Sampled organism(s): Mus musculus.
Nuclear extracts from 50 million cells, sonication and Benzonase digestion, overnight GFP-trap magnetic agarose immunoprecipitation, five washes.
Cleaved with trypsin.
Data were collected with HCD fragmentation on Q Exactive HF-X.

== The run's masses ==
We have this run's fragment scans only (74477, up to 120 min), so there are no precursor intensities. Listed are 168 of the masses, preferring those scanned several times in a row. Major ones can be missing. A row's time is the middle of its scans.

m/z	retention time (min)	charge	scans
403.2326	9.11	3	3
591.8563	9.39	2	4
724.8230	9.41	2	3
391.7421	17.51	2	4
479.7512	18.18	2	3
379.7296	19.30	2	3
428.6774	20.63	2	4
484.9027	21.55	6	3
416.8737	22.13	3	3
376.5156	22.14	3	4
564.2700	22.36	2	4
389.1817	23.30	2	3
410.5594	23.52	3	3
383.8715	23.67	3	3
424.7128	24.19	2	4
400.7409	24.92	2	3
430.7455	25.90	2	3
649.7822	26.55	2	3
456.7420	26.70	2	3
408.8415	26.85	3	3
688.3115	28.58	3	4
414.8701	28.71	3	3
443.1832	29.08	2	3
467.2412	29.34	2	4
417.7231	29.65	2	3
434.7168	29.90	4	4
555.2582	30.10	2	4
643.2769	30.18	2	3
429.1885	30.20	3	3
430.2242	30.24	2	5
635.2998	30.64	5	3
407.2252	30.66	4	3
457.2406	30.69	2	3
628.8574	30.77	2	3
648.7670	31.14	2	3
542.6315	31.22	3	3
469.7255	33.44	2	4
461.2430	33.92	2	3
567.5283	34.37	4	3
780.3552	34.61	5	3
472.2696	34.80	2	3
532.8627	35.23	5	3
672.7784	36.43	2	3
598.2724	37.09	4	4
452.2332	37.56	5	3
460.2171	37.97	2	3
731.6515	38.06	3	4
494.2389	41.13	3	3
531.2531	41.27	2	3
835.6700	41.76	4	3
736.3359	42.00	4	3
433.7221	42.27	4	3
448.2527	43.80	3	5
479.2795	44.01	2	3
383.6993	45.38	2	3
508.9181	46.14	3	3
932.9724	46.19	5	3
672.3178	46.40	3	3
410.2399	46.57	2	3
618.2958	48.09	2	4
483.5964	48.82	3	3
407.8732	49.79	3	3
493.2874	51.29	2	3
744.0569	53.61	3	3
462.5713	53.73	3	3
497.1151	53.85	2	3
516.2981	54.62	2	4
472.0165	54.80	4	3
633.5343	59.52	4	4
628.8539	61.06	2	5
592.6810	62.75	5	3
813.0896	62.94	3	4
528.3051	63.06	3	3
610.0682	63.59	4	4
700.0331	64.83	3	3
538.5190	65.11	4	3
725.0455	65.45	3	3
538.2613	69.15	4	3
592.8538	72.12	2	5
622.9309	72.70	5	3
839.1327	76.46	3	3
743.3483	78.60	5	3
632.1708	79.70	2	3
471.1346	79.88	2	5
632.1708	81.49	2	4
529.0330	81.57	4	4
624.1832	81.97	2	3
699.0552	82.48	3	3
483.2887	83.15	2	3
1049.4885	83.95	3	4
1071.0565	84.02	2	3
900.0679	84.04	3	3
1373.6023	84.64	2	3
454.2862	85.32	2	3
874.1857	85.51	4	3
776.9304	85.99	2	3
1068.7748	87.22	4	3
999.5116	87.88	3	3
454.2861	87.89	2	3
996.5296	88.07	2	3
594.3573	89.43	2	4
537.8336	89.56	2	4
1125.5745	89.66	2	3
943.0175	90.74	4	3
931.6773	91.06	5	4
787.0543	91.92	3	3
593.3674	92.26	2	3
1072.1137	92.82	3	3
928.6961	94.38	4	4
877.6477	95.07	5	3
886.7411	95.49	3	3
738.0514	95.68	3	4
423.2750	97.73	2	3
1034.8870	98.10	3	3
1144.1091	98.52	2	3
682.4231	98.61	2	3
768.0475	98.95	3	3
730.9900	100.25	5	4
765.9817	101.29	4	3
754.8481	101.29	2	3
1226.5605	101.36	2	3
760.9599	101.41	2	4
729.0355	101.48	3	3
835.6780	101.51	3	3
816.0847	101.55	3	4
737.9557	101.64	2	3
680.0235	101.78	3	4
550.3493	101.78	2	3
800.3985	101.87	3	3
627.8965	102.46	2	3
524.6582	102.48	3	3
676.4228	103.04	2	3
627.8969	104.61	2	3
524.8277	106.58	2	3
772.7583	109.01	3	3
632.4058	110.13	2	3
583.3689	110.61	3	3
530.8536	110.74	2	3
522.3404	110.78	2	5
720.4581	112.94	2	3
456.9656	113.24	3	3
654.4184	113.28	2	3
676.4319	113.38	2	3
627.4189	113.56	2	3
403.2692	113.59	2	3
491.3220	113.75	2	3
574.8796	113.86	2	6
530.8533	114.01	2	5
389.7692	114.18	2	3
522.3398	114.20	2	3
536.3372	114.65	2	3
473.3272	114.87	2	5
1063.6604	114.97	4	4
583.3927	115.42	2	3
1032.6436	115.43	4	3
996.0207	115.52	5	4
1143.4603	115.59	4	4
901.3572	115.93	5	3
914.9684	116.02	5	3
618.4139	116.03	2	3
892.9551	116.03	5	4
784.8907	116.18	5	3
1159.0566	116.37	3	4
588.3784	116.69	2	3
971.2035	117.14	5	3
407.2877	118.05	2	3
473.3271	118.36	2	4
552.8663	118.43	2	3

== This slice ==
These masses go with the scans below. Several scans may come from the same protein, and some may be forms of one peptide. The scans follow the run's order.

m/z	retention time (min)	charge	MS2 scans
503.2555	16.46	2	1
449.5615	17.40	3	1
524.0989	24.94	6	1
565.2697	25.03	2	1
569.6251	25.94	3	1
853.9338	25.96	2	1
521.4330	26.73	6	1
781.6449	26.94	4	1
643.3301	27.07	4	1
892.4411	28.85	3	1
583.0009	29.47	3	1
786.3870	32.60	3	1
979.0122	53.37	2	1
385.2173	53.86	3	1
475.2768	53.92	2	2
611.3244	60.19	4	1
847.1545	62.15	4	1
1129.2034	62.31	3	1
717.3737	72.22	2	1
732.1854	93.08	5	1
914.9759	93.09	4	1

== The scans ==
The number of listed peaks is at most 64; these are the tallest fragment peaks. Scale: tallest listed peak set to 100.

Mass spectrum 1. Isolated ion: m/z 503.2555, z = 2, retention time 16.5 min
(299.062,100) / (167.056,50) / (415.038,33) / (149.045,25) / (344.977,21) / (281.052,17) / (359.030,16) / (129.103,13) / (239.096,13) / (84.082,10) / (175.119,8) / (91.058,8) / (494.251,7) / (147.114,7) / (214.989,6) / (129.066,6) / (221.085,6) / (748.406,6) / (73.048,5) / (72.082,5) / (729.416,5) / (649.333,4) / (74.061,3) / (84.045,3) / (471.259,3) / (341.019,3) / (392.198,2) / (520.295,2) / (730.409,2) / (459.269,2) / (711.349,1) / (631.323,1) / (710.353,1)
Suggested sequence: EQVEKNMK [probable]
Protein: Splicing factor, proline- and glutamine-rich (Sfpq, Q8VIJ6)
Fragment matches:
(299.062,100) = n/a / (167.056,50) = n/a / (415.038,33) = n/a / (149.045,25) = n/a / (344.977,21) = n/a / (281.052,17) = n/a / (359.030,16) = n/a / (129.103,13) = y(1)-H2O / (239.096,13) = n/a / (84.082,10) = immonium K-NH3 / (175.119,8) = n/a / (91.058,8) = n/a / (494.251,7) = p-H2O++ / (147.114,7) = y(1) / (214.989,6) = n/a / (129.066,6) = n/a / (221.085,6) = n/a / (748.406,6) = y(6) / (73.048,5) = n/a / (72.082,5) = immonium V / (729.416,5) = n/a / (649.333,4) = y(5) / (74.061,3) = n/a / (84.045,3) = immonium E-H2O / (471.259,3) = n/a / (341.019,3) = n/a / (392.198,2) = y(3) / (520.295,2) = y(4) / (730.409,2) = n/a / (459.269,2) = n/a / (711.349,1) = n/a / (631.323,1) = y(5)-H2O / (710.353,1) = b(6)-H2O

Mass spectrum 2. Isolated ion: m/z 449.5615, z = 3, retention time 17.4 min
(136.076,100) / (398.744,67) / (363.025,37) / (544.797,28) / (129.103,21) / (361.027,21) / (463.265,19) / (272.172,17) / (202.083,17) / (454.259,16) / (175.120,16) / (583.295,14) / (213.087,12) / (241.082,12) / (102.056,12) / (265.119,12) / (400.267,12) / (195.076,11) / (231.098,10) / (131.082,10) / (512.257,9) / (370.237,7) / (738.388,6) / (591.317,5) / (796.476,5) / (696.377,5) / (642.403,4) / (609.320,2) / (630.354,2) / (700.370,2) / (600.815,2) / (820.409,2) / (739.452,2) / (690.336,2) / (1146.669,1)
Suggested sequence: EEYEGPNKKPR [secure]
Protein: Splicing factor, proline- and glutamine-rich (Sfpq, Q8VIJ6)
Fragment matches:
(136.076,100) = immonium Y / (398.744,67) = y(7)++ / (363.025,37) = n/a / (544.797,28) = y(9)++ / (129.103,21) = n/a / (361.027,21) = n/a / (463.265,19) = y(8)++ / (272.172,17) = y(2) / (202.083,17) = n/a / (454.259,16) = y(8)-H2O++ / (175.120,16) = y(1) / (583.295,14) = n/a / (213.087,12) = n/a / (241.082,12) = b(2)-H2O / (102.056,12) = a(1) / (265.119,12) = n/a / (400.267,12) = y(3) / (195.076,11) = n/a / (231.098,10) = a(2) / (131.082,10) = n/a / (512.257,9) = n/a / (370.237,7) = y(6)++ / (738.388,6) = n/a / (591.317,5) = n/a / (796.476,5) = y(7) / (696.377,5) = n/a / (642.403,4) = y(5) / (609.320,2) = y(10)++ / (630.354,2) = n/a / (700.370,2) = n/a / (600.815,2) = y(10)-NH3++ / (820.409,2) = n/a / (739.452,2) = y(6) / (690.336,2) = n/a / (1146.669,1) = n/a

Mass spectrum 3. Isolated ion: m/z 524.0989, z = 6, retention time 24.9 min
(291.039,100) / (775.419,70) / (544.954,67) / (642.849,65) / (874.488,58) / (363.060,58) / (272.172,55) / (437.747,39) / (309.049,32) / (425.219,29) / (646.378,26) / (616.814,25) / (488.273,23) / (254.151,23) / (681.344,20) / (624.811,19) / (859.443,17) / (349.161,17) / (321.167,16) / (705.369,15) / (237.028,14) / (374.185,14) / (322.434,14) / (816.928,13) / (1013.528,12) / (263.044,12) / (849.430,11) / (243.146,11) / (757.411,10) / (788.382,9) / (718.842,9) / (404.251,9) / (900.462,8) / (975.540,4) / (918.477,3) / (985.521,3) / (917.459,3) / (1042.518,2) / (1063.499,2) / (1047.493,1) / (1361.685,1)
Suggested sequence: GGKMPGGPKPGGGPGM(ox)GAPGGHPKPPHRGGGEPR [uncertain]
Protein: Splicing factor, proline- and glutamine-rich (Sfpq, Q8VIJ6), if the peptide is right
Fragment matches:
(291.039,100) = n/a / (775.419,70) = n/a / (544.954,67) = y(16)+++ / (642.849,65) = y(12)++ / (874.488,58) = n/a / (363.060,58) = n/a / (272.172,55) = y(2) / (437.747,39) = n/a / (309.049,32) = n/a / (425.219,29) = n/a / (646.378,26) = n/a / (616.814,25) = b(15)++ / (488.273,23) = internal-PPHR / (254.151,23) = n/a / (681.344,20) = n/a / (624.811,19) = n/a / (859.443,17) = n/a / (349.161,17) = internal-PGGH / (321.167,16) = n/a / (705.369,15) = n/a / (237.028,14) = n/a / (374.185,14) = b(4) / (322.434,14) = n/a / (816.928,13) = y(16)++ / (1013.528,12) = n/a / (263.044,12) = n/a / (849.430,11) = n/a / (243.146,11) = b(3) / (757.411,10) = n/a / (788.382,9) = n/a / (718.842,9) = b(17)++ / (404.251,9) = n/a / (900.462,8) = n/a / (975.540,4) = n/a / (918.477,3) = n/a / (985.521,3) = n/a / (917.459,3) = n/a / (1042.518,2) = y(10)-NH3 / (1063.499,2) = n/a / (1047.493,1) = n/a / (1361.685,1) = n/a

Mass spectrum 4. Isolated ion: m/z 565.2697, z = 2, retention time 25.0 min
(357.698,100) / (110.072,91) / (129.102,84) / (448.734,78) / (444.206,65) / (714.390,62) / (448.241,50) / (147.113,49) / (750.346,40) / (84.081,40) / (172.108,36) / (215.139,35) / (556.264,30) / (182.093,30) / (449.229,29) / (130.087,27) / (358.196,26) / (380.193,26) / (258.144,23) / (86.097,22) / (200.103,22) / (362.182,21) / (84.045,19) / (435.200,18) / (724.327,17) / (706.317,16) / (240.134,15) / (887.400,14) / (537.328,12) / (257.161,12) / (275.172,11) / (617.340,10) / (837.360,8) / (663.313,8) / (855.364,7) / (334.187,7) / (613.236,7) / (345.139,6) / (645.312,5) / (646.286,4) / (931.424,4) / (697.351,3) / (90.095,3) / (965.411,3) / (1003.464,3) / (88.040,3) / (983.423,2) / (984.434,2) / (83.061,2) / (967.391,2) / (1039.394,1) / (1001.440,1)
Suggested sequence: ELHSQEMQK [secure]
Protein: Splicing factor, proline- and glutamine-rich (Sfpq, Q8VIJ6)
Fragment matches:
(357.698,100) = n/a / (110.072,91) = immonium H / (129.102,84) = y(1)-H2O / (448.734,78) = n/a / (444.206,65) = y(7)++ / (714.390,62) = n/a / (448.241,50) = n/a / (147.113,49) = y(1) / (750.346,40) = y(6) / (84.081,40) = immonium K-NH3 / (172.108,36) = n/a / (215.139,35) = a(2) / (556.264,30) = p-H2O++ / (182.093,30) = n/a / (449.229,29) = n/a / (130.087,27) = y(1)-NH3 / (358.196,26) = n/a / (380.193,26) = b(3) / (258.144,23) = y(2)-NH3 / (86.097,22) = immonium L/I / (200.103,22) = n/a / (362.182,21) = b(3)-H2O / (84.045,19) = immonium E-H2O / (435.200,18) = y(7)-H2O++ / (724.327,17) = b(6) / (706.317,16) = b(6)-H2O / (240.134,15) = n/a / (887.400,14) = y(7) / (537.328,12) = n/a / (257.161,12) = y(2)-H2O / (275.172,11) = y(2) / (617.340,10) = n/a / (837.360,8) = b(7)-H2O / (663.313,8) = y(5) / (855.364,7) = b(7) / (334.187,7) = n/a / (613.236,7) = n/a / (345.139,6) = internal-SQE / (645.312,5) = n/a / (646.286,4) = y(5)-NH3 / (931.424,4) = n/a / (697.351,3) = n/a / (90.095,3) = n/a / (965.411,3) = b(8)-H2O / (1003.464,3) = n/a / (88.040,3) = n/a / (983.423,2) = b(8) / (984.434,2) = b(8) 13C / (83.061,2) = n/a / (967.391,2) = n/a / (1039.394,1) = n/a / (1001.440,1) = n/a

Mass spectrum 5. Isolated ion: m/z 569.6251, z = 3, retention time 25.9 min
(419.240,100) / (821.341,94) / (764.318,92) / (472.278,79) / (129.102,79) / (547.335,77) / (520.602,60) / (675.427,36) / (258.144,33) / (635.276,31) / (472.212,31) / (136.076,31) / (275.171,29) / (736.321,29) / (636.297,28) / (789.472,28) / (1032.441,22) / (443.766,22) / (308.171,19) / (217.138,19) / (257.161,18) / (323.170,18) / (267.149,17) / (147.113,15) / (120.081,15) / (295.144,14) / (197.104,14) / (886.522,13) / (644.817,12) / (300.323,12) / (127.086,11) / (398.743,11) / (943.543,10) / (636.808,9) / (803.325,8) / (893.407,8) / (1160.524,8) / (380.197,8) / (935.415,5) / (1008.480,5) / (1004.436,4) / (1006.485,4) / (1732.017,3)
Suggested sequence: GREEYEGPNKKPRF [secure]
Protein: Splicing factor, proline- and glutamine-rich (Sfpq, Q8VIJ6)
Fragment matches:
(419.240,100) = y(3) / (821.341,94) = b(7) / (764.318,92) = b(6) / (472.278,79) = y(8)++ / (129.102,79) = n/a / (547.335,77) = y(4) / (520.602,60) = n/a / (675.427,36) = y(5) / (258.144,33) = n/a / (635.276,31) = b(5) / (472.212,31) = b(4) / (136.076,31) = immonium Y / (275.171,29) = n/a / (736.321,29) = a(6) / (636.297,28) = b(11)-NH3++ / (789.472,28) = y(6) / (1032.441,22) = b(9) / (443.766,22) = y(7)++ / (308.171,19) = n/a / (217.138,19) = n/a / (257.161,18) = n/a / (323.170,18) = n/a / (267.149,17) = n/a / (147.113,15) = n/a / (120.081,15) = immonium F / (295.144,14) = n/a / (197.104,14) = b(2)-NH3 / (886.522,13) = y(7) / (644.817,12) = b(11)++ / (300.323,12) = n/a / (127.086,11) = n/a / (398.743,11) = n/a / (943.543,10) = y(8) / (636.808,9) = n/a / (803.325,8) = b(7)-H2O / (893.407,8) = n/a / (1160.524,8) = b(10) / (380.197,8) = n/a / (935.415,5) = n/a / (1008.480,5) = n/a / (1004.436,4) = a(9) / (1006.485,4) = n/a / (1732.017,3) = n/a

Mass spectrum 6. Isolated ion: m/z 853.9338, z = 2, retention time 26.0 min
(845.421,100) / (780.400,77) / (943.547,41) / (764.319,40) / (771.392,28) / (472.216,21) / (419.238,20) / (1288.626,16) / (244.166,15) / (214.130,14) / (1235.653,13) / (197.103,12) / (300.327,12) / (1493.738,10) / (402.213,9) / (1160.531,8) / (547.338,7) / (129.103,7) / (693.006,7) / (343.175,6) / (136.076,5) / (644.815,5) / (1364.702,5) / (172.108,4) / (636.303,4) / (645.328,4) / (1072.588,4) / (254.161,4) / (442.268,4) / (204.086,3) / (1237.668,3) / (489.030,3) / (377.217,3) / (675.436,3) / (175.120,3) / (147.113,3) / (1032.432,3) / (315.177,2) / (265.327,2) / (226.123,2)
Same neutral mass as scan 5, in a different charge state and at about the same time. The peaks in common include that scan's b(6), b(9), b(10), b(11)++, y(3), y(4), y(5) and y(8).
Suggested sequence: GREEYEGPNKKPRF [secure]
Protein: Splicing factor, proline- and glutamine-rich (Sfpq, Q8VIJ6)
Fragment matches:
(845.421,100) = p-NH3++ / (780.400,77) = n/a / (943.547,41) = y(8) / (764.319,40) = b(6) / (771.392,28) = b(13)++ / (472.216,21) = b(4) / (419.238,20) = y(3) / (1288.626,16) = b(11) / (244.166,15) = n/a / (214.130,14) = b(2) / (1235.653,13) = y(10) / (197.103,12) = b(2)-NH3 / (300.327,12) = n/a / (1493.738,10) = y(12) / (402.213,9) = y(3)-NH3 / (1160.531,8) = b(10) / (547.338,7) = y(4) / (129.103,7) = n/a / (693.006,7) = n/a / (343.175,6) = b(3) / (136.076,5) = immonium Y / (644.815,5) = b(11)++ / (1364.702,5) = y(11) / (172.108,4) = n/a / (636.303,4) = b(11)-NH3++ / (645.328,4) = n/a / (1072.588,4) = y(9) / (254.161,4) = internal-PR / (442.268,4) = n/a / (204.086,3) = n/a / (1237.668,3) = n/a / (489.030,3) = n/a / (377.217,3) = n/a / (675.436,3) = y(5) / (175.120,3) = n/a / (147.113,3) = n/a / (1032.432,3) = b(9) / (315.177,2) = a(3) / (265.327,2) = n/a / (226.123,2) = n/a

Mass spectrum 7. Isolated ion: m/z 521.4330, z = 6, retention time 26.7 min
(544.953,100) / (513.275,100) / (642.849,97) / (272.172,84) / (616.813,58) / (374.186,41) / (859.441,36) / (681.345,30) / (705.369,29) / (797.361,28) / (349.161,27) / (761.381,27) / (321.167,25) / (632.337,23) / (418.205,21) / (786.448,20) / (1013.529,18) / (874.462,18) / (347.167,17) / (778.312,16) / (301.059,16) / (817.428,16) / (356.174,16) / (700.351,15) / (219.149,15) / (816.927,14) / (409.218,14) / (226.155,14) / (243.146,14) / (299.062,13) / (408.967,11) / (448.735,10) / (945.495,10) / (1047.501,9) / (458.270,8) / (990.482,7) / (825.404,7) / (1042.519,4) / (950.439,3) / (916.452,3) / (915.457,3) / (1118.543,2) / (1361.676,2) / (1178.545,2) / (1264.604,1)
Suggested sequence: GGKMPGGPKPGGGPGMGAPGGHPKPPHRGGGEPR [uncertain]
Protein: Splicing factor, proline- and glutamine-rich (Sfpq, Q8VIJ6), if the peptide is right
Fragment matches:
(544.953,100) = y(16)+++ / (513.275,100) = n/a / (642.849,97) = y(12)++ / (272.172,84) = y(2) / (616.813,58) = b(15)++ / (374.186,41) = b(4) / (859.441,36) = n/a / (681.345,30) = n/a / (705.369,29) = n/a / (797.361,28) = n/a / (349.161,27) = internal-PGGH / (761.381,27) = n/a / (321.167,25) = n/a / (632.337,23) = n/a / (418.205,21) = n/a / (786.448,20) = n/a / (1013.529,18) = n/a / (874.462,18) = n/a / (347.167,17) = n/a / (778.312,16) = n/a / (301.059,16) = n/a / (817.428,16) = y(16)++ 13C / (356.174,16) = b(4)-H2O / (700.351,15) = n/a / (219.149,15) = n/a / (816.927,14) = y(16)++ / (409.218,14) = n/a / (226.155,14) = internal-PK / (243.146,14) = b(3) / (299.062,13) = n/a / (408.967,11) = n/a / (448.735,10) = n/a / (945.495,10) = n/a / (1047.501,9) = n/a / (458.270,8) = n/a / (990.482,7) = n/a / (825.404,7) = n/a / (1042.519,4) = y(10)-NH3 / (950.439,3) = n/a / (916.452,3) = n/a / (915.457,3) = n/a / (1118.543,2) = n/a / (1361.676,2) = n/a / (1178.545,2) = n/a / (1264.604,1) = n/a

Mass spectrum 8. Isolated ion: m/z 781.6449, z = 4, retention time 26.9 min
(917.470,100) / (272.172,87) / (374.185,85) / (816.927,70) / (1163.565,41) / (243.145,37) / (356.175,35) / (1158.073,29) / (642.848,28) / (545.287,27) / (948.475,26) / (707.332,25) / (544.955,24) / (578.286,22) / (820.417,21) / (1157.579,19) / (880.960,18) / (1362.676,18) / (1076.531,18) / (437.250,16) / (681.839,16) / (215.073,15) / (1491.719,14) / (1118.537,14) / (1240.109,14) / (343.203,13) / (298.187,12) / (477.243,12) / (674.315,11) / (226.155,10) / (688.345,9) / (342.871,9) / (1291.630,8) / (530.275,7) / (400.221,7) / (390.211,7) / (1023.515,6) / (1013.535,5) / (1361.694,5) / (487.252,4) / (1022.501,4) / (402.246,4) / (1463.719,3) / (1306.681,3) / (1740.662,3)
Suggested sequence: GGKMPGGPKPGGGPGMGAPGGHPKPPHRGGGEPR [probable]
Protein: Splicing factor, proline- and glutamine-rich (Sfpq, Q8VIJ6)
Fragment matches:
(917.470,100) = y(30)+++ / (272.172,87) = y(2) / (374.185,85) = b(4) / (816.927,70) = y(16)++ / (1163.565,41) = n/a / (243.145,37) = b(3) / (356.175,35) = b(4)-H2O / (1158.073,29) = y(25)++ 13C / (642.848,28) = y(12)++ / (545.287,27) = y(16)+++ 13C / (948.475,26) = n/a / (707.332,25) = n/a / (544.955,24) = y(16)+++ / (578.286,22) = n/a / (820.417,21) = n/a / (1157.579,19) = y(25)++ / (880.960,18) = y(18)++ / (1362.676,18) = n/a / (1076.531,18) = n/a / (437.250,16) = internal-PGGPK / (681.839,16) = n/a / (215.073,15) = n/a / (1491.719,14) = b(18) / (1118.537,14) = n/a / (1240.109,14) = n/a / (343.203,13) = n/a / (298.187,12) = n/a / (477.243,12) = n/a / (674.315,11) = n/a / (226.155,10) = internal-PK / (688.345,9) = n/a / (342.871,9) = n/a / (1291.630,8) = n/a / (530.275,7) = y(10)++ / (400.221,7) = n/a / (390.211,7) = n/a / (1023.515,6) = y(21)++ / (1013.535,5) = n/a / (1361.694,5) = n/a / (487.252,4) = n/a / (1022.501,4) = n/a / (402.246,4) = n/a / (1463.719,3) = a(18) / (1306.681,3) = n/a / (1740.662,3) = n/a

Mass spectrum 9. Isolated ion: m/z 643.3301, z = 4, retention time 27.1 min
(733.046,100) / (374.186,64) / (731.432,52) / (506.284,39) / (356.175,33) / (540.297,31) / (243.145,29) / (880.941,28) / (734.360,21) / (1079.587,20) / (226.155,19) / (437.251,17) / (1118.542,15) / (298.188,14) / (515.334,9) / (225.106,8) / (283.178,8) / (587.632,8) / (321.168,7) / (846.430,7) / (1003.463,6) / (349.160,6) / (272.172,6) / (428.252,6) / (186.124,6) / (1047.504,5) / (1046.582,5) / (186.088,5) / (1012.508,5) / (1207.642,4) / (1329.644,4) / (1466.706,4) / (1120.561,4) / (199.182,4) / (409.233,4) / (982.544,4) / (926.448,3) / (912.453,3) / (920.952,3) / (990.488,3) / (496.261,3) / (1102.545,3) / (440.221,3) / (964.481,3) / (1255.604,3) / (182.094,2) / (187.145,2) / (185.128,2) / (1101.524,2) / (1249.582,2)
Compared with scan 8, this peptide measures about 553.26 Da lighter. Recurring here: that scan's b(3) and b(4). Shifted by that mass, divided by the ion's charge: scan 8's y(16)++ to 540.297 (y(10)++ here), y(25)++ to 880.941 (y(19)++ here), y(30)+++ to 733.046 (y(24)+++ here).
Suggested sequence: GGKMPGGPKPGGGPGMGAPGGHPKPPHR [probable]
Protein: Splicing factor, proline- and glutamine-rich (Sfpq, Q8VIJ6)
Fragment matches:
(733.046,100) = y(24)+++ / (374.186,64) = b(4) / (731.432,52) = y(6) / (506.284,39) = y(4) / (356.175,33) = b(4)-H2O / (540.297,31) = y(10)++ / (243.145,29) = b(3) / (880.941,28) = y(19)++ / (734.360,21) = n/a / (1079.587,20) = y(10) / (226.155,19) = internal-PK / (437.251,17) = internal-PGGPK / (1118.542,15) = n/a / (298.188,14) = n/a / (515.334,9) = n/a / (225.106,8) = n/a / (283.178,8) = internal-GPK / (587.632,8) = y(19)+++ / (321.168,7) = n/a / (846.430,7) = n/a / (1003.463,6) = n/a / (349.160,6) = internal-PGGH / (272.172,6) = n/a / (428.252,6) = n/a / (186.124,6) = internal-GK / (1047.504,5) = n/a / (1046.582,5) = n/a / (186.088,5) = n/a / (1012.508,5) = n/a / (1207.642,4) = y(12) / (1329.644,4) = n/a / (1466.706,4) = n/a / (1120.561,4) = n/a / (199.182,4) = n/a / (409.233,4) = y(3) / (982.544,4) = n/a / (926.448,3) = n/a / (912.453,3) = n/a / (920.952,3) = n/a / (990.488,3) = n/a / (496.261,3) = n/a / (1102.545,3) = n/a / (440.221,3) = n/a / (964.481,3) = n/a / (1255.604,3) = n/a / (182.094,2) = n/a / (187.145,2) = n/a / (185.128,2) = n/a / (1101.524,2) = n/a / (1249.582,2) = n/a

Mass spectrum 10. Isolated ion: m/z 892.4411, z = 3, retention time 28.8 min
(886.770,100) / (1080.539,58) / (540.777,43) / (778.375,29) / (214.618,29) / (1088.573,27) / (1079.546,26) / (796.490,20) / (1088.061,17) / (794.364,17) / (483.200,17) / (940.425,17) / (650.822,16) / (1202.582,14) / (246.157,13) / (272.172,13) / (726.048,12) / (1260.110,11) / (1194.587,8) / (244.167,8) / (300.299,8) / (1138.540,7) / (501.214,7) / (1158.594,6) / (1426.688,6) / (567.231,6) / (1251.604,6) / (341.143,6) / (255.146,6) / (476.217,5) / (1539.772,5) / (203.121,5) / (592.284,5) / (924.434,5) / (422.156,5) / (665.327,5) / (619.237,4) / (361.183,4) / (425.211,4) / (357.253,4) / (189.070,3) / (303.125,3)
Suggested sequence: GMGPGTPAGYGR(me)GREEYEGPNKKPR [uncertain] / GMGPGTPAGYGRGR(me)EEYEGPNKKPR [uncertain]
Protein: Splicing factor, proline- and glutamine-rich (Sfpq, Q8VIJ6)
Fragment matches (best match):
(886.770,100) = p-NH3+++ / (1080.539,58) = n/a / (540.777,43) = n/a / (778.375,29) = n/a / (214.618,29) = n/a / (1088.573,27) = y(9) / (1079.546,26) = y(19)-NH3++ / (796.490,20) = y(7) / (1088.061,17) = y(19)++ / (794.364,17) = b(16)++ / (483.200,17) = b(6)-H2O / (940.425,17) = b(18)++ / (650.822,16) = n/a / (1202.582,14) = b(23)++ / (246.157,13) = n/a / (272.172,13) = y(2) / (726.048,12) = n/a / (1260.110,11) = n/a / (1194.587,8) = n/a / (244.167,8) = n/a / (300.299,8) = n/a / (1138.540,7) = b(22)++ / (501.214,7) = b(6) / (1158.594,6) = y(21)-NH3++ / (1426.688,6) = n/a / (567.231,6) = n/a / (1251.604,6) = n/a / (341.143,6) = n/a / (255.146,6) = y(2)-NH3 / (476.217,5) = n/a / (1539.772,5) = n/a / (203.121,5) = n/a / (592.284,5) = n/a / (924.434,5) = n/a / (422.156,5) = internal-EEY / (665.327,5) = b(14)++ / (619.237,4) = n/a / (361.183,4) = n/a / (425.211,4) = n/a / (357.253,4) = n/a / (189.070,3) = b(2) / (303.125,3) = n/a

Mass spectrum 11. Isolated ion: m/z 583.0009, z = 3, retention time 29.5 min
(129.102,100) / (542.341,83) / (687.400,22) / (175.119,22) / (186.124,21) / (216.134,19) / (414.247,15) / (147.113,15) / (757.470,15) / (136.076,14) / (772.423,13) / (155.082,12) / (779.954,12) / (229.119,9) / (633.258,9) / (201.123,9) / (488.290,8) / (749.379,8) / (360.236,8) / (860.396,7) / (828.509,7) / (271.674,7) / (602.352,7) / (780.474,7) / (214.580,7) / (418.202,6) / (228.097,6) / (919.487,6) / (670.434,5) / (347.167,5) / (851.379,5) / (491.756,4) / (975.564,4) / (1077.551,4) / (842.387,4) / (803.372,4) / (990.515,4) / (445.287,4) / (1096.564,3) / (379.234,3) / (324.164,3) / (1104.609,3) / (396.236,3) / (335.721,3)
Suggested sequence: STGKGIVEFASKPAARK [secure]
Protein: Splicing factor, proline- and glutamine-rich (Sfpq, Q8VIJ6)
Fragment matches:
(129.102,100) = y(1)-H2O / (542.341,83) = y(5) / (687.400,22) = y(13)++ / (175.119,22) = n/a / (186.124,21) = internal-GK / (216.134,19) = internal-SK / (414.247,15) = n/a / (147.113,15) = y(1) / (757.470,15) = y(7) / (136.076,14) = n/a / (772.423,13) = b(8) / (155.082,12) = n/a / (779.954,12) = y(15)++ / (229.119,9) = internal-VE / (633.258,9) = n/a / (201.123,9) = internal-VE-CO / (488.290,8) = y(9)++ / (749.379,8) = n/a / (360.236,8) = n/a / (860.396,7) = n/a / (828.509,7) = y(8) / (271.674,7) = y(5)++ / (602.352,7) = y(11)++ / (780.474,7) = n/a / (214.580,7) = n/a / (418.202,6) = n/a / (228.097,6) = b(3)-H2O / (919.487,6) = b(9) / (670.434,5) = y(6) / (347.167,5) = n/a / (851.379,5) = n/a / (491.756,4) = n/a / (975.564,4) = y(9) / (1077.551,4) = b(11) / (842.387,4) = n/a / (803.372,4) = n/a / (990.515,4) = b(10) / (445.287,4) = y(4) / (1096.564,3) = n/a / (379.234,3) = y(7)++ / (324.164,3) = n/a / (1104.609,3) = y(10) / (396.236,3) = internal-PAAR / (335.721,3) = y(6)++

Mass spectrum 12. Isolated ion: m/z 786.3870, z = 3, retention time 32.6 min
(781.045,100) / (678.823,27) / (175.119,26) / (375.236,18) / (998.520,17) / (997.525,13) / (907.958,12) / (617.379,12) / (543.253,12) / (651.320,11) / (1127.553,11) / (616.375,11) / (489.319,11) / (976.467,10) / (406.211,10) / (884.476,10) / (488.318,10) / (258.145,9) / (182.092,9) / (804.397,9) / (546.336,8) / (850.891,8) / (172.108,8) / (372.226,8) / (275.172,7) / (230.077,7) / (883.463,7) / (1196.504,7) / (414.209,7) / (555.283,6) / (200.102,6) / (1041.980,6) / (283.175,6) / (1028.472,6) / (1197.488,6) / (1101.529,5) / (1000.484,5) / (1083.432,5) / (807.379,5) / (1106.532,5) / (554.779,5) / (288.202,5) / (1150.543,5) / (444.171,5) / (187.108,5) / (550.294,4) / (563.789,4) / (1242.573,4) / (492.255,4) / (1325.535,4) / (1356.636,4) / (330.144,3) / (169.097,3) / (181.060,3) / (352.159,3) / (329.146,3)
Suggested sequence: RQEELRRMEELHSQEMQK [probable]
Protein: Splicing factor, proline- and glutamine-rich (Sfpq, Q8VIJ6)
Fragment matches:
(781.045,100) = n/a / (678.823,27) = n/a / (175.119,26) = n/a / (375.236,18) = n/a / (998.520,17) = n/a / (997.525,13) = n/a / (907.958,12) = y(14)++ / (617.379,12) = n/a / (543.253,12) = b(4) / (651.320,11) = n/a / (1127.553,11) = n/a / (616.375,11) = n/a / (489.319,11) = n/a / (976.467,10) = b(15)++ / (406.211,10) = y(3) / (884.476,10) = n/a / (488.318,10) = n/a / (258.145,9) = y(2)-NH3 / (182.092,9) = n/a / (804.397,9) = b(12)++ / (546.336,8) = n/a / (850.891,8) = n/a / (172.108,8) = n/a / (372.226,8) = n/a / (275.172,7) = y(2) / (230.077,7) = n/a / (883.463,7) = n/a / (1196.504,7) = n/a / (414.209,7) = b(3) / (555.283,6) = n/a / (200.102,6) = n/a / (1041.980,6) = b(16)++ / (283.175,6) = n/a / (1028.472,6) = y(16)-NH3++ / (1197.488,6) = n/a / (1101.529,5) = n/a / (1000.484,5) = y(8) / (1083.432,5) = n/a / (807.379,5) = n/a / (1106.532,5) = n/a / (554.779,5) = n/a / (288.202,5) = n/a / (1150.543,5) = n/a / (444.171,5) = n/a / (187.108,5) = n/a / (550.294,4) = b(8)++ / (563.789,4) = n/a / (1242.573,4) = n/a / (492.255,4) = n/a / (1325.535,4) = n/a / (1356.636,4) = n/a / (330.144,3) = n/a / (169.097,3) = n/a / (181.060,3) = n/a / (352.159,3) = n/a / (329.146,3) = n/a
Probably co-isolated: VDNDENEHQLSLR, charge 2, m/z 784.87; its peaks: 175.119 y(1), 288.202 y(2), 329.146 b(3), 375.236 y(3), 444.171 b(4), 488.318 y(4), 616.375 y(5)

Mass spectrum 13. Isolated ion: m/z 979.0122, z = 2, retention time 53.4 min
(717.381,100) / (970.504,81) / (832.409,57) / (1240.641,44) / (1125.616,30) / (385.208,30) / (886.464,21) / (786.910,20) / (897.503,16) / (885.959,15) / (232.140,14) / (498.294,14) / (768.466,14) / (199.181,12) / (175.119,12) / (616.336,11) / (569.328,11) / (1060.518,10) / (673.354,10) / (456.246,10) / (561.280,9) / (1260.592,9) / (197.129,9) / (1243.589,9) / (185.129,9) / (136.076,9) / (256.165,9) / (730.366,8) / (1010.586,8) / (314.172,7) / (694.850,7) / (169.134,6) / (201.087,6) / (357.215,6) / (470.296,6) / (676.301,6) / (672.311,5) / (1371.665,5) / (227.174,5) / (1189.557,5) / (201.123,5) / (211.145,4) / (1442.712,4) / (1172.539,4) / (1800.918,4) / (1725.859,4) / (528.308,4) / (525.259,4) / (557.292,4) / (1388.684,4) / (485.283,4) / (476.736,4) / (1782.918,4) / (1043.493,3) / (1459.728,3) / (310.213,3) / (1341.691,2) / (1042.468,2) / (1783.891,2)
Suggested sequence: ALAEIAKAELDDTPMRGR [secure]
Protein: Splicing factor, proline- and glutamine-rich (Sfpq, Q8VIJ6)
Fragment matches:
(717.381,100) = y(6) / (970.504,81) = p-NH3++ / (832.409,57) = y(7) / (1240.641,44) = b(12) / (1125.616,30) = b(11) / (385.208,30) = b(4) / (886.464,21) = n/a / (786.910,20) = y(14)++ / (897.503,16) = b(9) / (885.959,15) = n/a / (232.140,14) = y(2) / (498.294,14) = b(5) / (768.466,14) = b(8) / (199.181,12) = n/a / (175.119,12) = y(1) / (616.336,11) = y(5) / (569.328,11) = b(6) / (1060.518,10) = y(9) / (673.354,10) = n/a / (456.246,10) = n/a / (561.280,9) = n/a / (1260.592,9) = y(11) / (197.129,9) = n/a / (1243.589,9) = n/a / (185.129,9) = b(2) / (136.076,9) = n/a / (256.165,9) = b(3) / (730.366,8) = y(13)++ / (1010.586,8) = b(10) / (314.172,7) = internal-LAE / (694.850,7) = y(12)++ / (169.134,6) = n/a / (201.087,6) = internal-AE / (357.215,6) = a(4) / (470.296,6) = a(5) / (676.301,6) = n/a / (672.311,5) = n/a / (1371.665,5) = y(12)-NH3 / (227.174,5) = n/a / (1189.557,5) = y(10) / (201.123,5) = n/a / (211.145,4) = n/a / (1442.712,4) = y(13)-NH3 / (1172.539,4) = y(10)-NH3 / (1800.918,4) = n/a / (1725.859,4) = n/a / (528.308,4) = n/a / (525.259,4) = n/a / (557.292,4) = n/a / (1388.684,4) = y(12) / (485.283,4) = n/a / (476.736,4) = n/a / (1782.918,4) = b(17) / (1043.493,3) = y(9)-NH3 / (1459.728,3) = y(13) / (310.213,3) = n/a / (1341.691,2) = b(13) / (1042.468,2) = n/a / (1783.891,2) = n/a

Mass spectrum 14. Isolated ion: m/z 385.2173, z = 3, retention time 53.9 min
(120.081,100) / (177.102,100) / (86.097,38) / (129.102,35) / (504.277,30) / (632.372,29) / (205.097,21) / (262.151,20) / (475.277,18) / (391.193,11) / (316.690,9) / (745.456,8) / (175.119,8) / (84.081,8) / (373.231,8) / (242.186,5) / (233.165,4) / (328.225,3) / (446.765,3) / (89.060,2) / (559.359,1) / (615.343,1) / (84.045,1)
Suggested sequence: GFGFIKLESR [secure]
Protein: Splicing factor, proline- and glutamine-rich (Sfpq, Q8VIJ6)
Fragment matches:
(120.081,100) = immonium F / (177.102,100) = a(2) / (86.097,38) = immonium L/I / (129.102,35) = n/a / (504.277,30) = y(4) / (632.372,29) = y(5) / (205.097,21) = b(2) / (262.151,20) = y(2) / (475.277,18) = y(8)++ / (391.193,11) = y(3) / (316.690,9) = y(5)++ / (745.456,8) = y(6) / (175.119,8) = y(1) / (84.081,8) = immonium K-NH3 / (373.231,8) = y(6)++ / (242.186,5) = internal-IK / (233.165,4) = n/a / (328.225,3) = n/a / (446.765,3) = y(7)++ / (89.060,2) = n/a / (559.359,1) = n/a / (615.343,1) = y(5)-NH3 / (84.045,1) = immonium E-H2O

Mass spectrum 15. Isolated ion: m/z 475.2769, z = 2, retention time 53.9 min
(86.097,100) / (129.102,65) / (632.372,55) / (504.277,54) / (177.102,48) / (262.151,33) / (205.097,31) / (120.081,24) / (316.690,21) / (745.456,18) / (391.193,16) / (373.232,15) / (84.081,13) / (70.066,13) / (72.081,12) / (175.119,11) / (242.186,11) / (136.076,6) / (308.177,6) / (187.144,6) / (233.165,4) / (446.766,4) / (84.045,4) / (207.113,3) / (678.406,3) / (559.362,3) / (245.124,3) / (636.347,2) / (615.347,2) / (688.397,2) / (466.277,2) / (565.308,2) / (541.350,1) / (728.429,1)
Against scan 14, the neutral mass is about 204.09 Da lighter. Shared peaks include scan 14's y(2), y(3), y(4), y(5), y(5)++, y(6), y(6)++ and y(7)++.
Suggested sequence: GFIKLESR [secure]
Protein: Splicing factor, proline- and glutamine-rich (Sfpq, Q8VIJ6)
Fragment matches:
(86.097,100) = immonium L/I / (129.102,65) = n/a / (632.372,55) = y(5) / (504.277,54) = y(4) / (177.102,48) = a(2) / (262.151,33) = y(2) / (205.097,31) = b(2) / (120.081,24) = immonium F / (316.690,21) = y(5)++ / (745.456,18) = y(6) / (391.193,16) = y(3) / (373.232,15) = y(6)++ / (84.081,13) = immonium K-NH3 / (70.066,13) = n/a / (72.081,12) = n/a / (175.119,11) = y(1) / (242.186,11) = internal-IK / (136.076,6) = n/a / (308.177,6) = y(5)-NH3++ / (187.144,6) = n/a / (233.165,4) = n/a / (446.766,4) = y(7)++ / (84.045,4) = immonium E-H2O / (207.113,3) = n/a / (678.406,3) = n/a / (559.362,3) = b(5) / (245.124,3) = y(2)-NH3 / (636.347,2) = n/a / (615.347,2) = y(5)-NH3 / (688.397,2) = b(6) / (466.277,2) = p-H2O++ / (565.308,2) = n/a / (541.350,1) = b(5)-H2O / (728.429,1) = y(6)-NH3

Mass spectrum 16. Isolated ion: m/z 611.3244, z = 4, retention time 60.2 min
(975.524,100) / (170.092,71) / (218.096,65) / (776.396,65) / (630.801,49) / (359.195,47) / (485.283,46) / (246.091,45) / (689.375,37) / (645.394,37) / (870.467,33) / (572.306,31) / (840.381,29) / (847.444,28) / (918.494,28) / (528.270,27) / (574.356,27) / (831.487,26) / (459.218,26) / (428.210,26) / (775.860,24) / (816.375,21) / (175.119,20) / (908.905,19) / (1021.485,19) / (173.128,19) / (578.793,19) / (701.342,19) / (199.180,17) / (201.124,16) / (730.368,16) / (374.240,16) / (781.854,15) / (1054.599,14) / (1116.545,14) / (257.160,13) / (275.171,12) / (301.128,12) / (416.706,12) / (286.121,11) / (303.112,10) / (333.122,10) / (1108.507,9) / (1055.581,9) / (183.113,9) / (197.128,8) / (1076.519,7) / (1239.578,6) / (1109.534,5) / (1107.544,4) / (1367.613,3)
Compared with scan 13, the neutral mass is about 485.26 Da heavier. Shared peaks include that scan's y(1) and y(13)++. Moved by the same mass: that scan's b(4) to 870.467 (b(8) here).
Suggested sequence: LESRALAEIAKAELDDTPMRGR [probable]
Protein: Splicing factor, proline- and glutamine-rich (Sfpq, Q8VIJ6)
Fragment matches:
(975.524,100) = n/a / (170.092,71) = n/a / (218.096,65) = n/a / (776.396,65) = n/a / (630.801,49) = y(11)++ / (359.195,47) = y(6)++ / (485.283,46) = n/a / (246.091,45) = n/a / (689.375,37) = n/a / (645.394,37) = n/a / (870.467,33) = b(8) / (572.306,31) = n/a / (840.381,29) = n/a / (847.444,28) = n/a / (918.494,28) = n/a / (528.270,27) = n/a / (574.356,27) = n/a / (831.487,26) = n/a / (459.218,26) = n/a / (428.210,26) = n/a / (775.860,24) = n/a / (816.375,21) = n/a / (175.119,20) = y(1) / (908.905,19) = n/a / (1021.485,19) = n/a / (173.128,19) = n/a / (578.793,19) = n/a / (701.342,19) = n/a / (199.180,17) = n/a / (201.124,16) = n/a / (730.368,16) = y(13)++ / (374.240,16) = n/a / (781.854,15) = n/a / (1054.599,14) = n/a / (1116.545,14) = n/a / (257.160,13) = n/a / (275.171,12) = n/a / (301.128,12) = n/a / (416.706,12) = y(7)++ / (286.121,11) = n/a / (303.112,10) = n/a / (333.122,10) = n/a / (1108.507,9) = n/a / (1055.581,9) = n/a / (183.113,9) = n/a / (197.128,8) = n/a / (1076.519,7) = n/a / (1239.578,6) = n/a / (1109.534,5) = n/a / (1107.544,4) = n/a / (1367.613,3) = n/a

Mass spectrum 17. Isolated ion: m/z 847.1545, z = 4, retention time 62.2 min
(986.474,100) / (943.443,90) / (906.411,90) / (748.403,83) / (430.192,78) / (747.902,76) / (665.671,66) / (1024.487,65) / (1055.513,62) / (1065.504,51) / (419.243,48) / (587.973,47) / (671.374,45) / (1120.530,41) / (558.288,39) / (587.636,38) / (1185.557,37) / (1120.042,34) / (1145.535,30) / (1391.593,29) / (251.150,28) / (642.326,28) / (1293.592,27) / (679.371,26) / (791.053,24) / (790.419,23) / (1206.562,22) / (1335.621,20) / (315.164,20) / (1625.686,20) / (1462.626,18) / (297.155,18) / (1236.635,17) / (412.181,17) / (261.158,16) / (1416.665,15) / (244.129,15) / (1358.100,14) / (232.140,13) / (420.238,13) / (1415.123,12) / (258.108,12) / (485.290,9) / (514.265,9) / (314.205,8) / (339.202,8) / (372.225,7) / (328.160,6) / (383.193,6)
Suggested sequence: DAKDKLESEMEDAYHEHQANLLRQDLMR [secure]
Protein: Splicing factor, proline- and glutamine-rich (Sfpq, Q8VIJ6)
Fragment matches:
(986.474,100) = n/a / (943.443,90) = y(23)+++ / (906.411,90) = n/a / (748.403,83) = y(12)++ 13C / (430.192,78) = b(4) / (747.902,76) = y(12)++ / (665.671,66) = y(16)+++ / (1024.487,65) = y(25)+++ / (1055.513,62) = y(17)++ / (1065.504,51) = n/a / (419.243,48) = y(3) / (587.973,47) = y(14)+++ 13C / (671.374,45) = b(6) / (1120.530,41) = n/a / (558.288,39) = b(5) / (587.636,38) = y(14)+++ / (1185.557,37) = y(19)++ / (1120.042,34) = y(18)++ / (1145.535,30) = n/a / (1391.593,29) = b(12) / (251.150,28) = n/a / (642.326,28) = n/a / (1293.592,27) = y(21)++ / (679.371,26) = y(11)++ / (791.053,24) = n/a / (790.419,23) = n/a / (1206.562,22) = n/a / (1335.621,20) = n/a / (315.164,20) = b(3) / (1625.686,20) = b(14) / (1462.626,18) = b(13) / (297.155,18) = b(3)-H2O / (1236.635,17) = n/a / (412.181,17) = b(4)-H2O / (261.158,16) = n/a / (1416.665,15) = n/a / (244.129,15) = internal-KD / (1358.100,14) = y(22)++ / (232.140,13) = n/a / (420.238,13) = n/a / (1415.123,12) = n/a / (258.108,12) = n/a / (485.290,9) = n/a / (514.265,9) = n/a / (314.205,8) = n/a / (339.202,8) = n/a / (372.225,7) = internal-KDK / (328.160,6) = n/a / (383.193,6) = n/a

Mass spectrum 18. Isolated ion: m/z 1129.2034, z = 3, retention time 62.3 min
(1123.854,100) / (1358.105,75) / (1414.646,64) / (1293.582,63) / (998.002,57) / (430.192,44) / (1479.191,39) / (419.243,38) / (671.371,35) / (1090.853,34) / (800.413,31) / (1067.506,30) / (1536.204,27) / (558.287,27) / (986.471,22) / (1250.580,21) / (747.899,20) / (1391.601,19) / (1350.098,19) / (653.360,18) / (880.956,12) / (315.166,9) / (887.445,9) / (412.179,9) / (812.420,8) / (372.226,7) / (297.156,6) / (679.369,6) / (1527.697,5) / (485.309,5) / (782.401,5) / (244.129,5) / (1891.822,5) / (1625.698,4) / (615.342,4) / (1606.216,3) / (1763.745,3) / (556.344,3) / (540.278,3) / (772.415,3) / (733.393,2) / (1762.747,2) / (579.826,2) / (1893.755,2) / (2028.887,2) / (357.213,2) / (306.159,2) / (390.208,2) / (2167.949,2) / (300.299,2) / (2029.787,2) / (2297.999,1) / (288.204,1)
Same neutral mass as scan 17, in a different charge state and at about the same time. The peaks in common include scan 17's b(6), b(12), b(14), y(3), y(11)++, y(12)++, y(21)++ and y(22)++.
Suggested sequence: DAKDKLESEMEDAYHEHQANLLRQDLMR [secure]
Protein: Splicing factor, proline- and glutamine-rich (Sfpq, Q8VIJ6)
Fragment matches:
(1123.854,100) = n/a / (1358.105,75) = y(22)++ / (1414.646,64) = y(23)++ / (1293.582,63) = y(21)++ / (998.002,57) = y(16)++ / (430.192,44) = b(4) / (1479.191,39) = n/a / (419.243,38) = y(3) / (671.371,35) = b(6) / (1090.853,34) = y(27)+++ / (800.413,31) = b(7) / (1067.506,30) = n/a / (1536.204,27) = y(25)++ / (558.287,27) = b(5) / (986.471,22) = n/a / (1250.580,21) = n/a / (747.899,20) = y(12)++ / (1391.601,19) = b(12) / (1350.098,19) = n/a / (653.360,18) = b(6)-H2O / (880.956,12) = y(14)++ / (315.166,9) = b(3) / (887.445,9) = b(8) / (412.179,9) = b(4)-H2O / (812.420,8) = y(13)++ / (372.226,7) = internal-KDK / (297.156,6) = b(3)-H2O / (679.369,6) = y(11)++ / (1527.697,5) = y(25)-NH3++ / (485.309,5) = internal-KDKL / (782.401,5) = b(7)-H2O / (244.129,5) = internal-KD / (1891.822,5) = n/a / (1625.698,4) = b(14) / (615.342,4) = y(10)++ / (1606.216,3) = n/a / (1763.745,3) = b(15) 13C / (556.344,3) = n/a / (540.278,3) = b(5)-H2O / (772.415,3) = a(7) / (733.393,2) = n/a / (1762.747,2) = b(15) / (579.826,2) = y(9)++ / (1893.755,2) = n/a / (2028.887,2) = n/a / (357.213,2) = internal-DKL / (306.159,2) = y(2) / (390.208,2) = n/a / (2167.949,2) = n/a / (300.299,2) = n/a / (2029.787,2) = n/a / (2297.999,1) = n/a / (288.204,1) = n/a

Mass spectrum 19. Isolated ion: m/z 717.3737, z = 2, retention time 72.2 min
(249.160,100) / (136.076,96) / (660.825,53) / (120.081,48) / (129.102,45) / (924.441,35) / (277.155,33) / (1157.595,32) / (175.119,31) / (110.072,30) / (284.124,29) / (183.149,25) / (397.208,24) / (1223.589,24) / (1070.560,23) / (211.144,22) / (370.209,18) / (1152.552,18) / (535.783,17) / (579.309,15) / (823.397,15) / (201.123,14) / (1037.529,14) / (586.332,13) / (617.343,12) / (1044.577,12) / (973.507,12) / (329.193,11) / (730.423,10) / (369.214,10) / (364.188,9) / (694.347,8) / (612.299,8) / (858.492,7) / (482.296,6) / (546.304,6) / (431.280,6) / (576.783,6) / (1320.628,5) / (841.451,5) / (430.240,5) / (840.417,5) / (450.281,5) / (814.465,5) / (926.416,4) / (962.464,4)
Suggested sequence: LPADITEDEFKR [probable]
Protein: Splicing factor, proline- and glutamine-rich (Sfpq, Q8VIJ6)
Fragment matches:
(249.160,100) = n/a / (136.076,96) = n/a / (660.825,53) = y(11)++ / (120.081,48) = immonium F / (129.102,45) = n/a / (924.441,35) = y(7) / (277.155,33) = n/a / (1157.595,32) = n/a / (175.119,31) = y(1) / (110.072,30) = n/a / (284.124,29) = internal-PAD / (183.149,25) = a(2) / (397.208,24) = b(4) / (1223.589,24) = y(10) / (1070.560,23) = n/a / (211.144,22) = b(2) / (370.209,18) = n/a / (1152.552,18) = y(9) / (535.783,17) = n/a / (579.309,15) = n/a / (823.397,15) = y(6) / (201.123,14) = n/a / (1037.529,14) = y(8) / (586.332,13) = n/a / (617.343,12) = n/a / (1044.577,12) = n/a / (973.507,12) = n/a / (329.193,11) = n/a / (730.423,10) = n/a / (369.214,10) = a(4) / (364.188,9) = n/a / (694.347,8) = y(5) / (612.299,8) = y(10)++ / (858.492,7) = n/a / (482.296,6) = n/a / (546.304,6) = n/a / (431.280,6) = n/a / (576.783,6) = y(9)++ / (1320.628,5) = n/a / (841.451,5) = n/a / (430.240,5) = n/a / (840.417,5) = n/a / (450.281,5) = y(3) / (814.465,5) = n/a / (926.416,4) = n/a / (962.464,4) = n/a

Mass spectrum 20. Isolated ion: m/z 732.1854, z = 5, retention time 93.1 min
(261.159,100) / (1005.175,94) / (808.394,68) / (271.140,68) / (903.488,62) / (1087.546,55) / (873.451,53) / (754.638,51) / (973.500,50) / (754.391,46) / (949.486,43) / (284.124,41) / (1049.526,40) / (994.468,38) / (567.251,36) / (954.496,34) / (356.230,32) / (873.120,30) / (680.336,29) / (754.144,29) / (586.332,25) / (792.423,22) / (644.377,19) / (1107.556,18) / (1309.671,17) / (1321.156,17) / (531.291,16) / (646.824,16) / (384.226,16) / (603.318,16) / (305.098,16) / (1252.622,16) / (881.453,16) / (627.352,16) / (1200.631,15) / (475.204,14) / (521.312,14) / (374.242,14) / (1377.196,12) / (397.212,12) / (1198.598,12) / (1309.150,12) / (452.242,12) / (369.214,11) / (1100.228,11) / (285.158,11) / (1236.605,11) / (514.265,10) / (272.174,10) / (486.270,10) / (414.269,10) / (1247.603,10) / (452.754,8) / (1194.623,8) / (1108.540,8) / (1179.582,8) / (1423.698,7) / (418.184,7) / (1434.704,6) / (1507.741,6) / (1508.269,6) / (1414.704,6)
Suggested sequence: LFVGNLPADITEDEFKRLFAKYGEPGEVFINK [probable]
Protein: Splicing factor, proline- and glutamine-rich (Sfpq, Q8VIJ6)
Fragment matches:
(261.159,100) = b(2) / (1005.175,94) = y(26)+++ / (808.394,68) = n/a / (271.140,68) = internal-VGN / (903.488,62) = y(8) / (1087.546,55) = n/a / (873.451,53) = y(22)+++ 13C / (754.638,51) = n/a / (973.500,50) = b(17)++ / (754.391,46) = n/a / (949.486,43) = n/a / (284.124,41) = internal-PAD / (1049.526,40) = n/a / (994.468,38) = n/a / (567.251,36) = n/a / (954.496,34) = n/a / (356.230,32) = y(3)-H2O / (873.120,30) = y(22)+++ / (680.336,29) = n/a / (754.144,29) = n/a / (586.332,25) = n/a / (792.423,22) = n/a / (644.377,19) = b(6) / (1107.556,18) = n/a / (1309.671,17) = n/a / (1321.156,17) = n/a / (531.291,16) = b(5) / (646.824,16) = n/a / (384.226,16) = internal-VGNL / (603.318,16) = n/a / (305.098,16) = n/a / (1252.622,16) = y(11) / (881.453,16) = n/a / (627.352,16) = b(6)-NH3 / (1200.631,15) = n/a / (475.204,14) = n/a / (521.312,14) = y(4) / (374.242,14) = y(3) / (1377.196,12) = n/a / (397.212,12) = n/a / (1198.598,12) = n/a / (1309.150,12) = y(22)++ / (452.242,12) = y(8)++ / (369.214,11) = n/a / (1100.228,11) = n/a / (285.158,11) = n/a / (1236.605,11) = n/a / (514.265,10) = b(5)-NH3 / (272.174,10) = n/a / (486.270,10) = n/a / (414.269,10) = n/a / (1247.603,10) = n/a / (452.754,8) = n/a / (1194.623,8) = b(21)-NH3++ / (1108.540,8) = n/a / (1179.582,8) = n/a / (1423.698,7) = n/a / (418.184,7) = n/a / (1434.704,6) = y(13)-NH3 / (1507.741,6) = n/a / (1508.269,6) = n/a / (1414.704,6) = y(24)-NH3++
Probably co-isolated: HTDNVIQWLNAMDEIGLPK, charge 3, m/z 732.04; its peaks: 414.269 y(4), 567.251 b(5), 680.336 b(6), 808.394 b(7), 994.468 b(8), 1087.546 y(10), 1107.556 b(9), 1200.631 y(11)

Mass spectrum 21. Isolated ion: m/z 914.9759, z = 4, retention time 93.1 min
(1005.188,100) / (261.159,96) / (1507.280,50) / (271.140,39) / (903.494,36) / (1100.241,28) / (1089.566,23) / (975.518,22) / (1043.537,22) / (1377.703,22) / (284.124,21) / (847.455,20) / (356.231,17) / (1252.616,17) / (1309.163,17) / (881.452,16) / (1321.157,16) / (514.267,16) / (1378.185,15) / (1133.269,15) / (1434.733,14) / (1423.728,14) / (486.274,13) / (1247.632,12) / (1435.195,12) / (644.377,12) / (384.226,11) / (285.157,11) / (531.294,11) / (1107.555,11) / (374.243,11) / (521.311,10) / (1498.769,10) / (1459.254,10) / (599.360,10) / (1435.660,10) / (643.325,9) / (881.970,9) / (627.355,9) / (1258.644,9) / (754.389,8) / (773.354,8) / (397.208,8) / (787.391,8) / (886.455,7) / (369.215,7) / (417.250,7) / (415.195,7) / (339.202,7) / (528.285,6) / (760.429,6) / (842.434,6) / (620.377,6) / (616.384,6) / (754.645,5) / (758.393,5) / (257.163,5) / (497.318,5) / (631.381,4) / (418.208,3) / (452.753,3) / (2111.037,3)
The same neutral mass as scan 20, in a different charge state and at about the same time. Shared peaks include that scan's b(5), b(6), y(3), y(4), y(8), y(11), y(22)++ and y(26)+++.
Suggested sequence: LFVGNLPADITEDEFKRLFAKYGEPGEVFINK [probable]
Protein: Splicing factor, proline- and glutamine-rich (Sfpq, Q8VIJ6)
Fragment matches:
(1005.188,100) = y(26)+++ / (261.159,96) = b(2) / (1507.280,50) = y(26)++ / (271.140,39) = internal-VGN / (903.494,36) = y(8) / (1100.241,28) = n/a / (1089.566,23) = y(10) / (975.518,22) = n/a / (1043.537,22) = n/a / (1377.703,22) = b(24)++ / (284.124,21) = internal-PAD / (847.455,20) = y(15)-H2O++ / (356.231,17) = y(3)-H2O / (1252.616,17) = y(11) / (1309.163,17) = y(22)++ / (881.452,16) = n/a / (1321.157,16) = n/a / (514.267,16) = b(5)-NH3 / (1378.185,15) = n/a / (1133.269,15) = n/a / (1434.733,14) = y(13)-NH3 / (1423.728,14) = n/a / (486.274,13) = n/a / (1247.632,12) = n/a / (1435.195,12) = n/a / (644.377,12) = b(6) / (384.226,11) = internal-VGNL / (285.157,11) = internal-GNL / (531.294,11) = b(5) / (1107.555,11) = n/a / (374.243,11) = y(3) / (521.311,10) = y(4) / (1498.769,10) = y(26)-NH3++ / (1459.254,10) = n/a / (599.360,10) = n/a / (1435.660,10) = n/a / (643.325,9) = n/a / (881.970,9) = n/a / (627.355,9) = b(6)-NH3 / (1258.644,9) = y(21)++ / (754.389,8) = n/a / (773.354,8) = n/a / (397.208,8) = internal-LPAD / (787.391,8) = n/a / (886.455,7) = y(8)-NH3 / (369.215,7) = n/a / (417.250,7) = b(4) / (415.195,7) = n/a / (339.202,7) = n/a / (528.285,6) = n/a / (760.429,6) = n/a / (842.434,6) = n/a / (620.377,6) = y(5) / (616.384,6) = a(6) / (754.645,5) = n/a / (758.393,5) = n/a / (257.163,5) = n/a / (497.318,5) = n/a / (631.381,4) = n/a / (418.208,3) = internal-FVGN / (452.753,3) = n/a / (2111.037,3) = n/a

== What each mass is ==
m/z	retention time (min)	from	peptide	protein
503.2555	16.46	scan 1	EQVEKNMK	Sfpq
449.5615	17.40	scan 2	EEYEGPNKKPR	Sfpq
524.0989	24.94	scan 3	GGKMPGGPKPGGGPGM(ox)GAPGGHPKPPHRGGGEPR (uncertain)	Sfpq, if the peptide is right
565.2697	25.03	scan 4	ELHSQEMQK	Sfpq
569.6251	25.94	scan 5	GREEYEGPNKKPRF	Sfpq
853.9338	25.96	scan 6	GREEYEGPNKKPRF	Sfpq
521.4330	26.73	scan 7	GGKMPGGPKPGGGPGMGAPGGHPKPPHRGGGEPR (uncertain)	Sfpq, if the peptide is right
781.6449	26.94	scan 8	GGKMPGGPKPGGGPGMGAPGGHPKPPHRGGGEPR	Sfpq
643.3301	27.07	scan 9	GGKMPGGPKPGGGPGMGAPGGHPKPPHR	Sfpq
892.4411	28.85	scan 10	GMGPGTPAGYGR(me)GREEYEGPNKKPR (site uncertain)	Sfpq
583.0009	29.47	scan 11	STGKGIVEFASKPAARK	Sfpq
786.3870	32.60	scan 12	RQEELRRMEELHSQEMQK	Sfpq
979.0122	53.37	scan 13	ALAEIAKAELDDTPMRGR	Sfpq
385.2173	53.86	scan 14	GFGFIKLESR	Sfpq
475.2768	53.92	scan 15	GFIKLESR	Sfpq
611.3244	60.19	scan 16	LESRALAEIAKAELDDTPMRGR	Sfpq
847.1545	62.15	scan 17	DAKDKLESEMEDAYHEHQANLLRQDLMR	Sfpq
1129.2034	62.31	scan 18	DAKDKLESEMEDAYHEHQANLLRQDLMR	Sfpq
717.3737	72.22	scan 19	LPADITEDEFKR	Sfpq
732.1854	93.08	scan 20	LFVGNLPADITEDEFKRLFAKYGEPGEVFINK	Sfpq
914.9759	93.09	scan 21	LFVGNLPADITEDEFKRLFAKYGEPGEVFINK	Sfpq

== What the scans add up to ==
- Scans 1, 2, 4, 5, 6, 8, 9, 10, 11, 12, 13, 14, 15, 16, 17, 18, 19, 20 and 21: 16 peptides of Splicing factor, proline- and glutamine-rich (Sfpq, Q8VIJ6). These scans cover residues 201-234, 291-322, 325-352, 402-418, 498-551 and 674-699 of its 699 residues. Scans 3 and 7 may belong here too.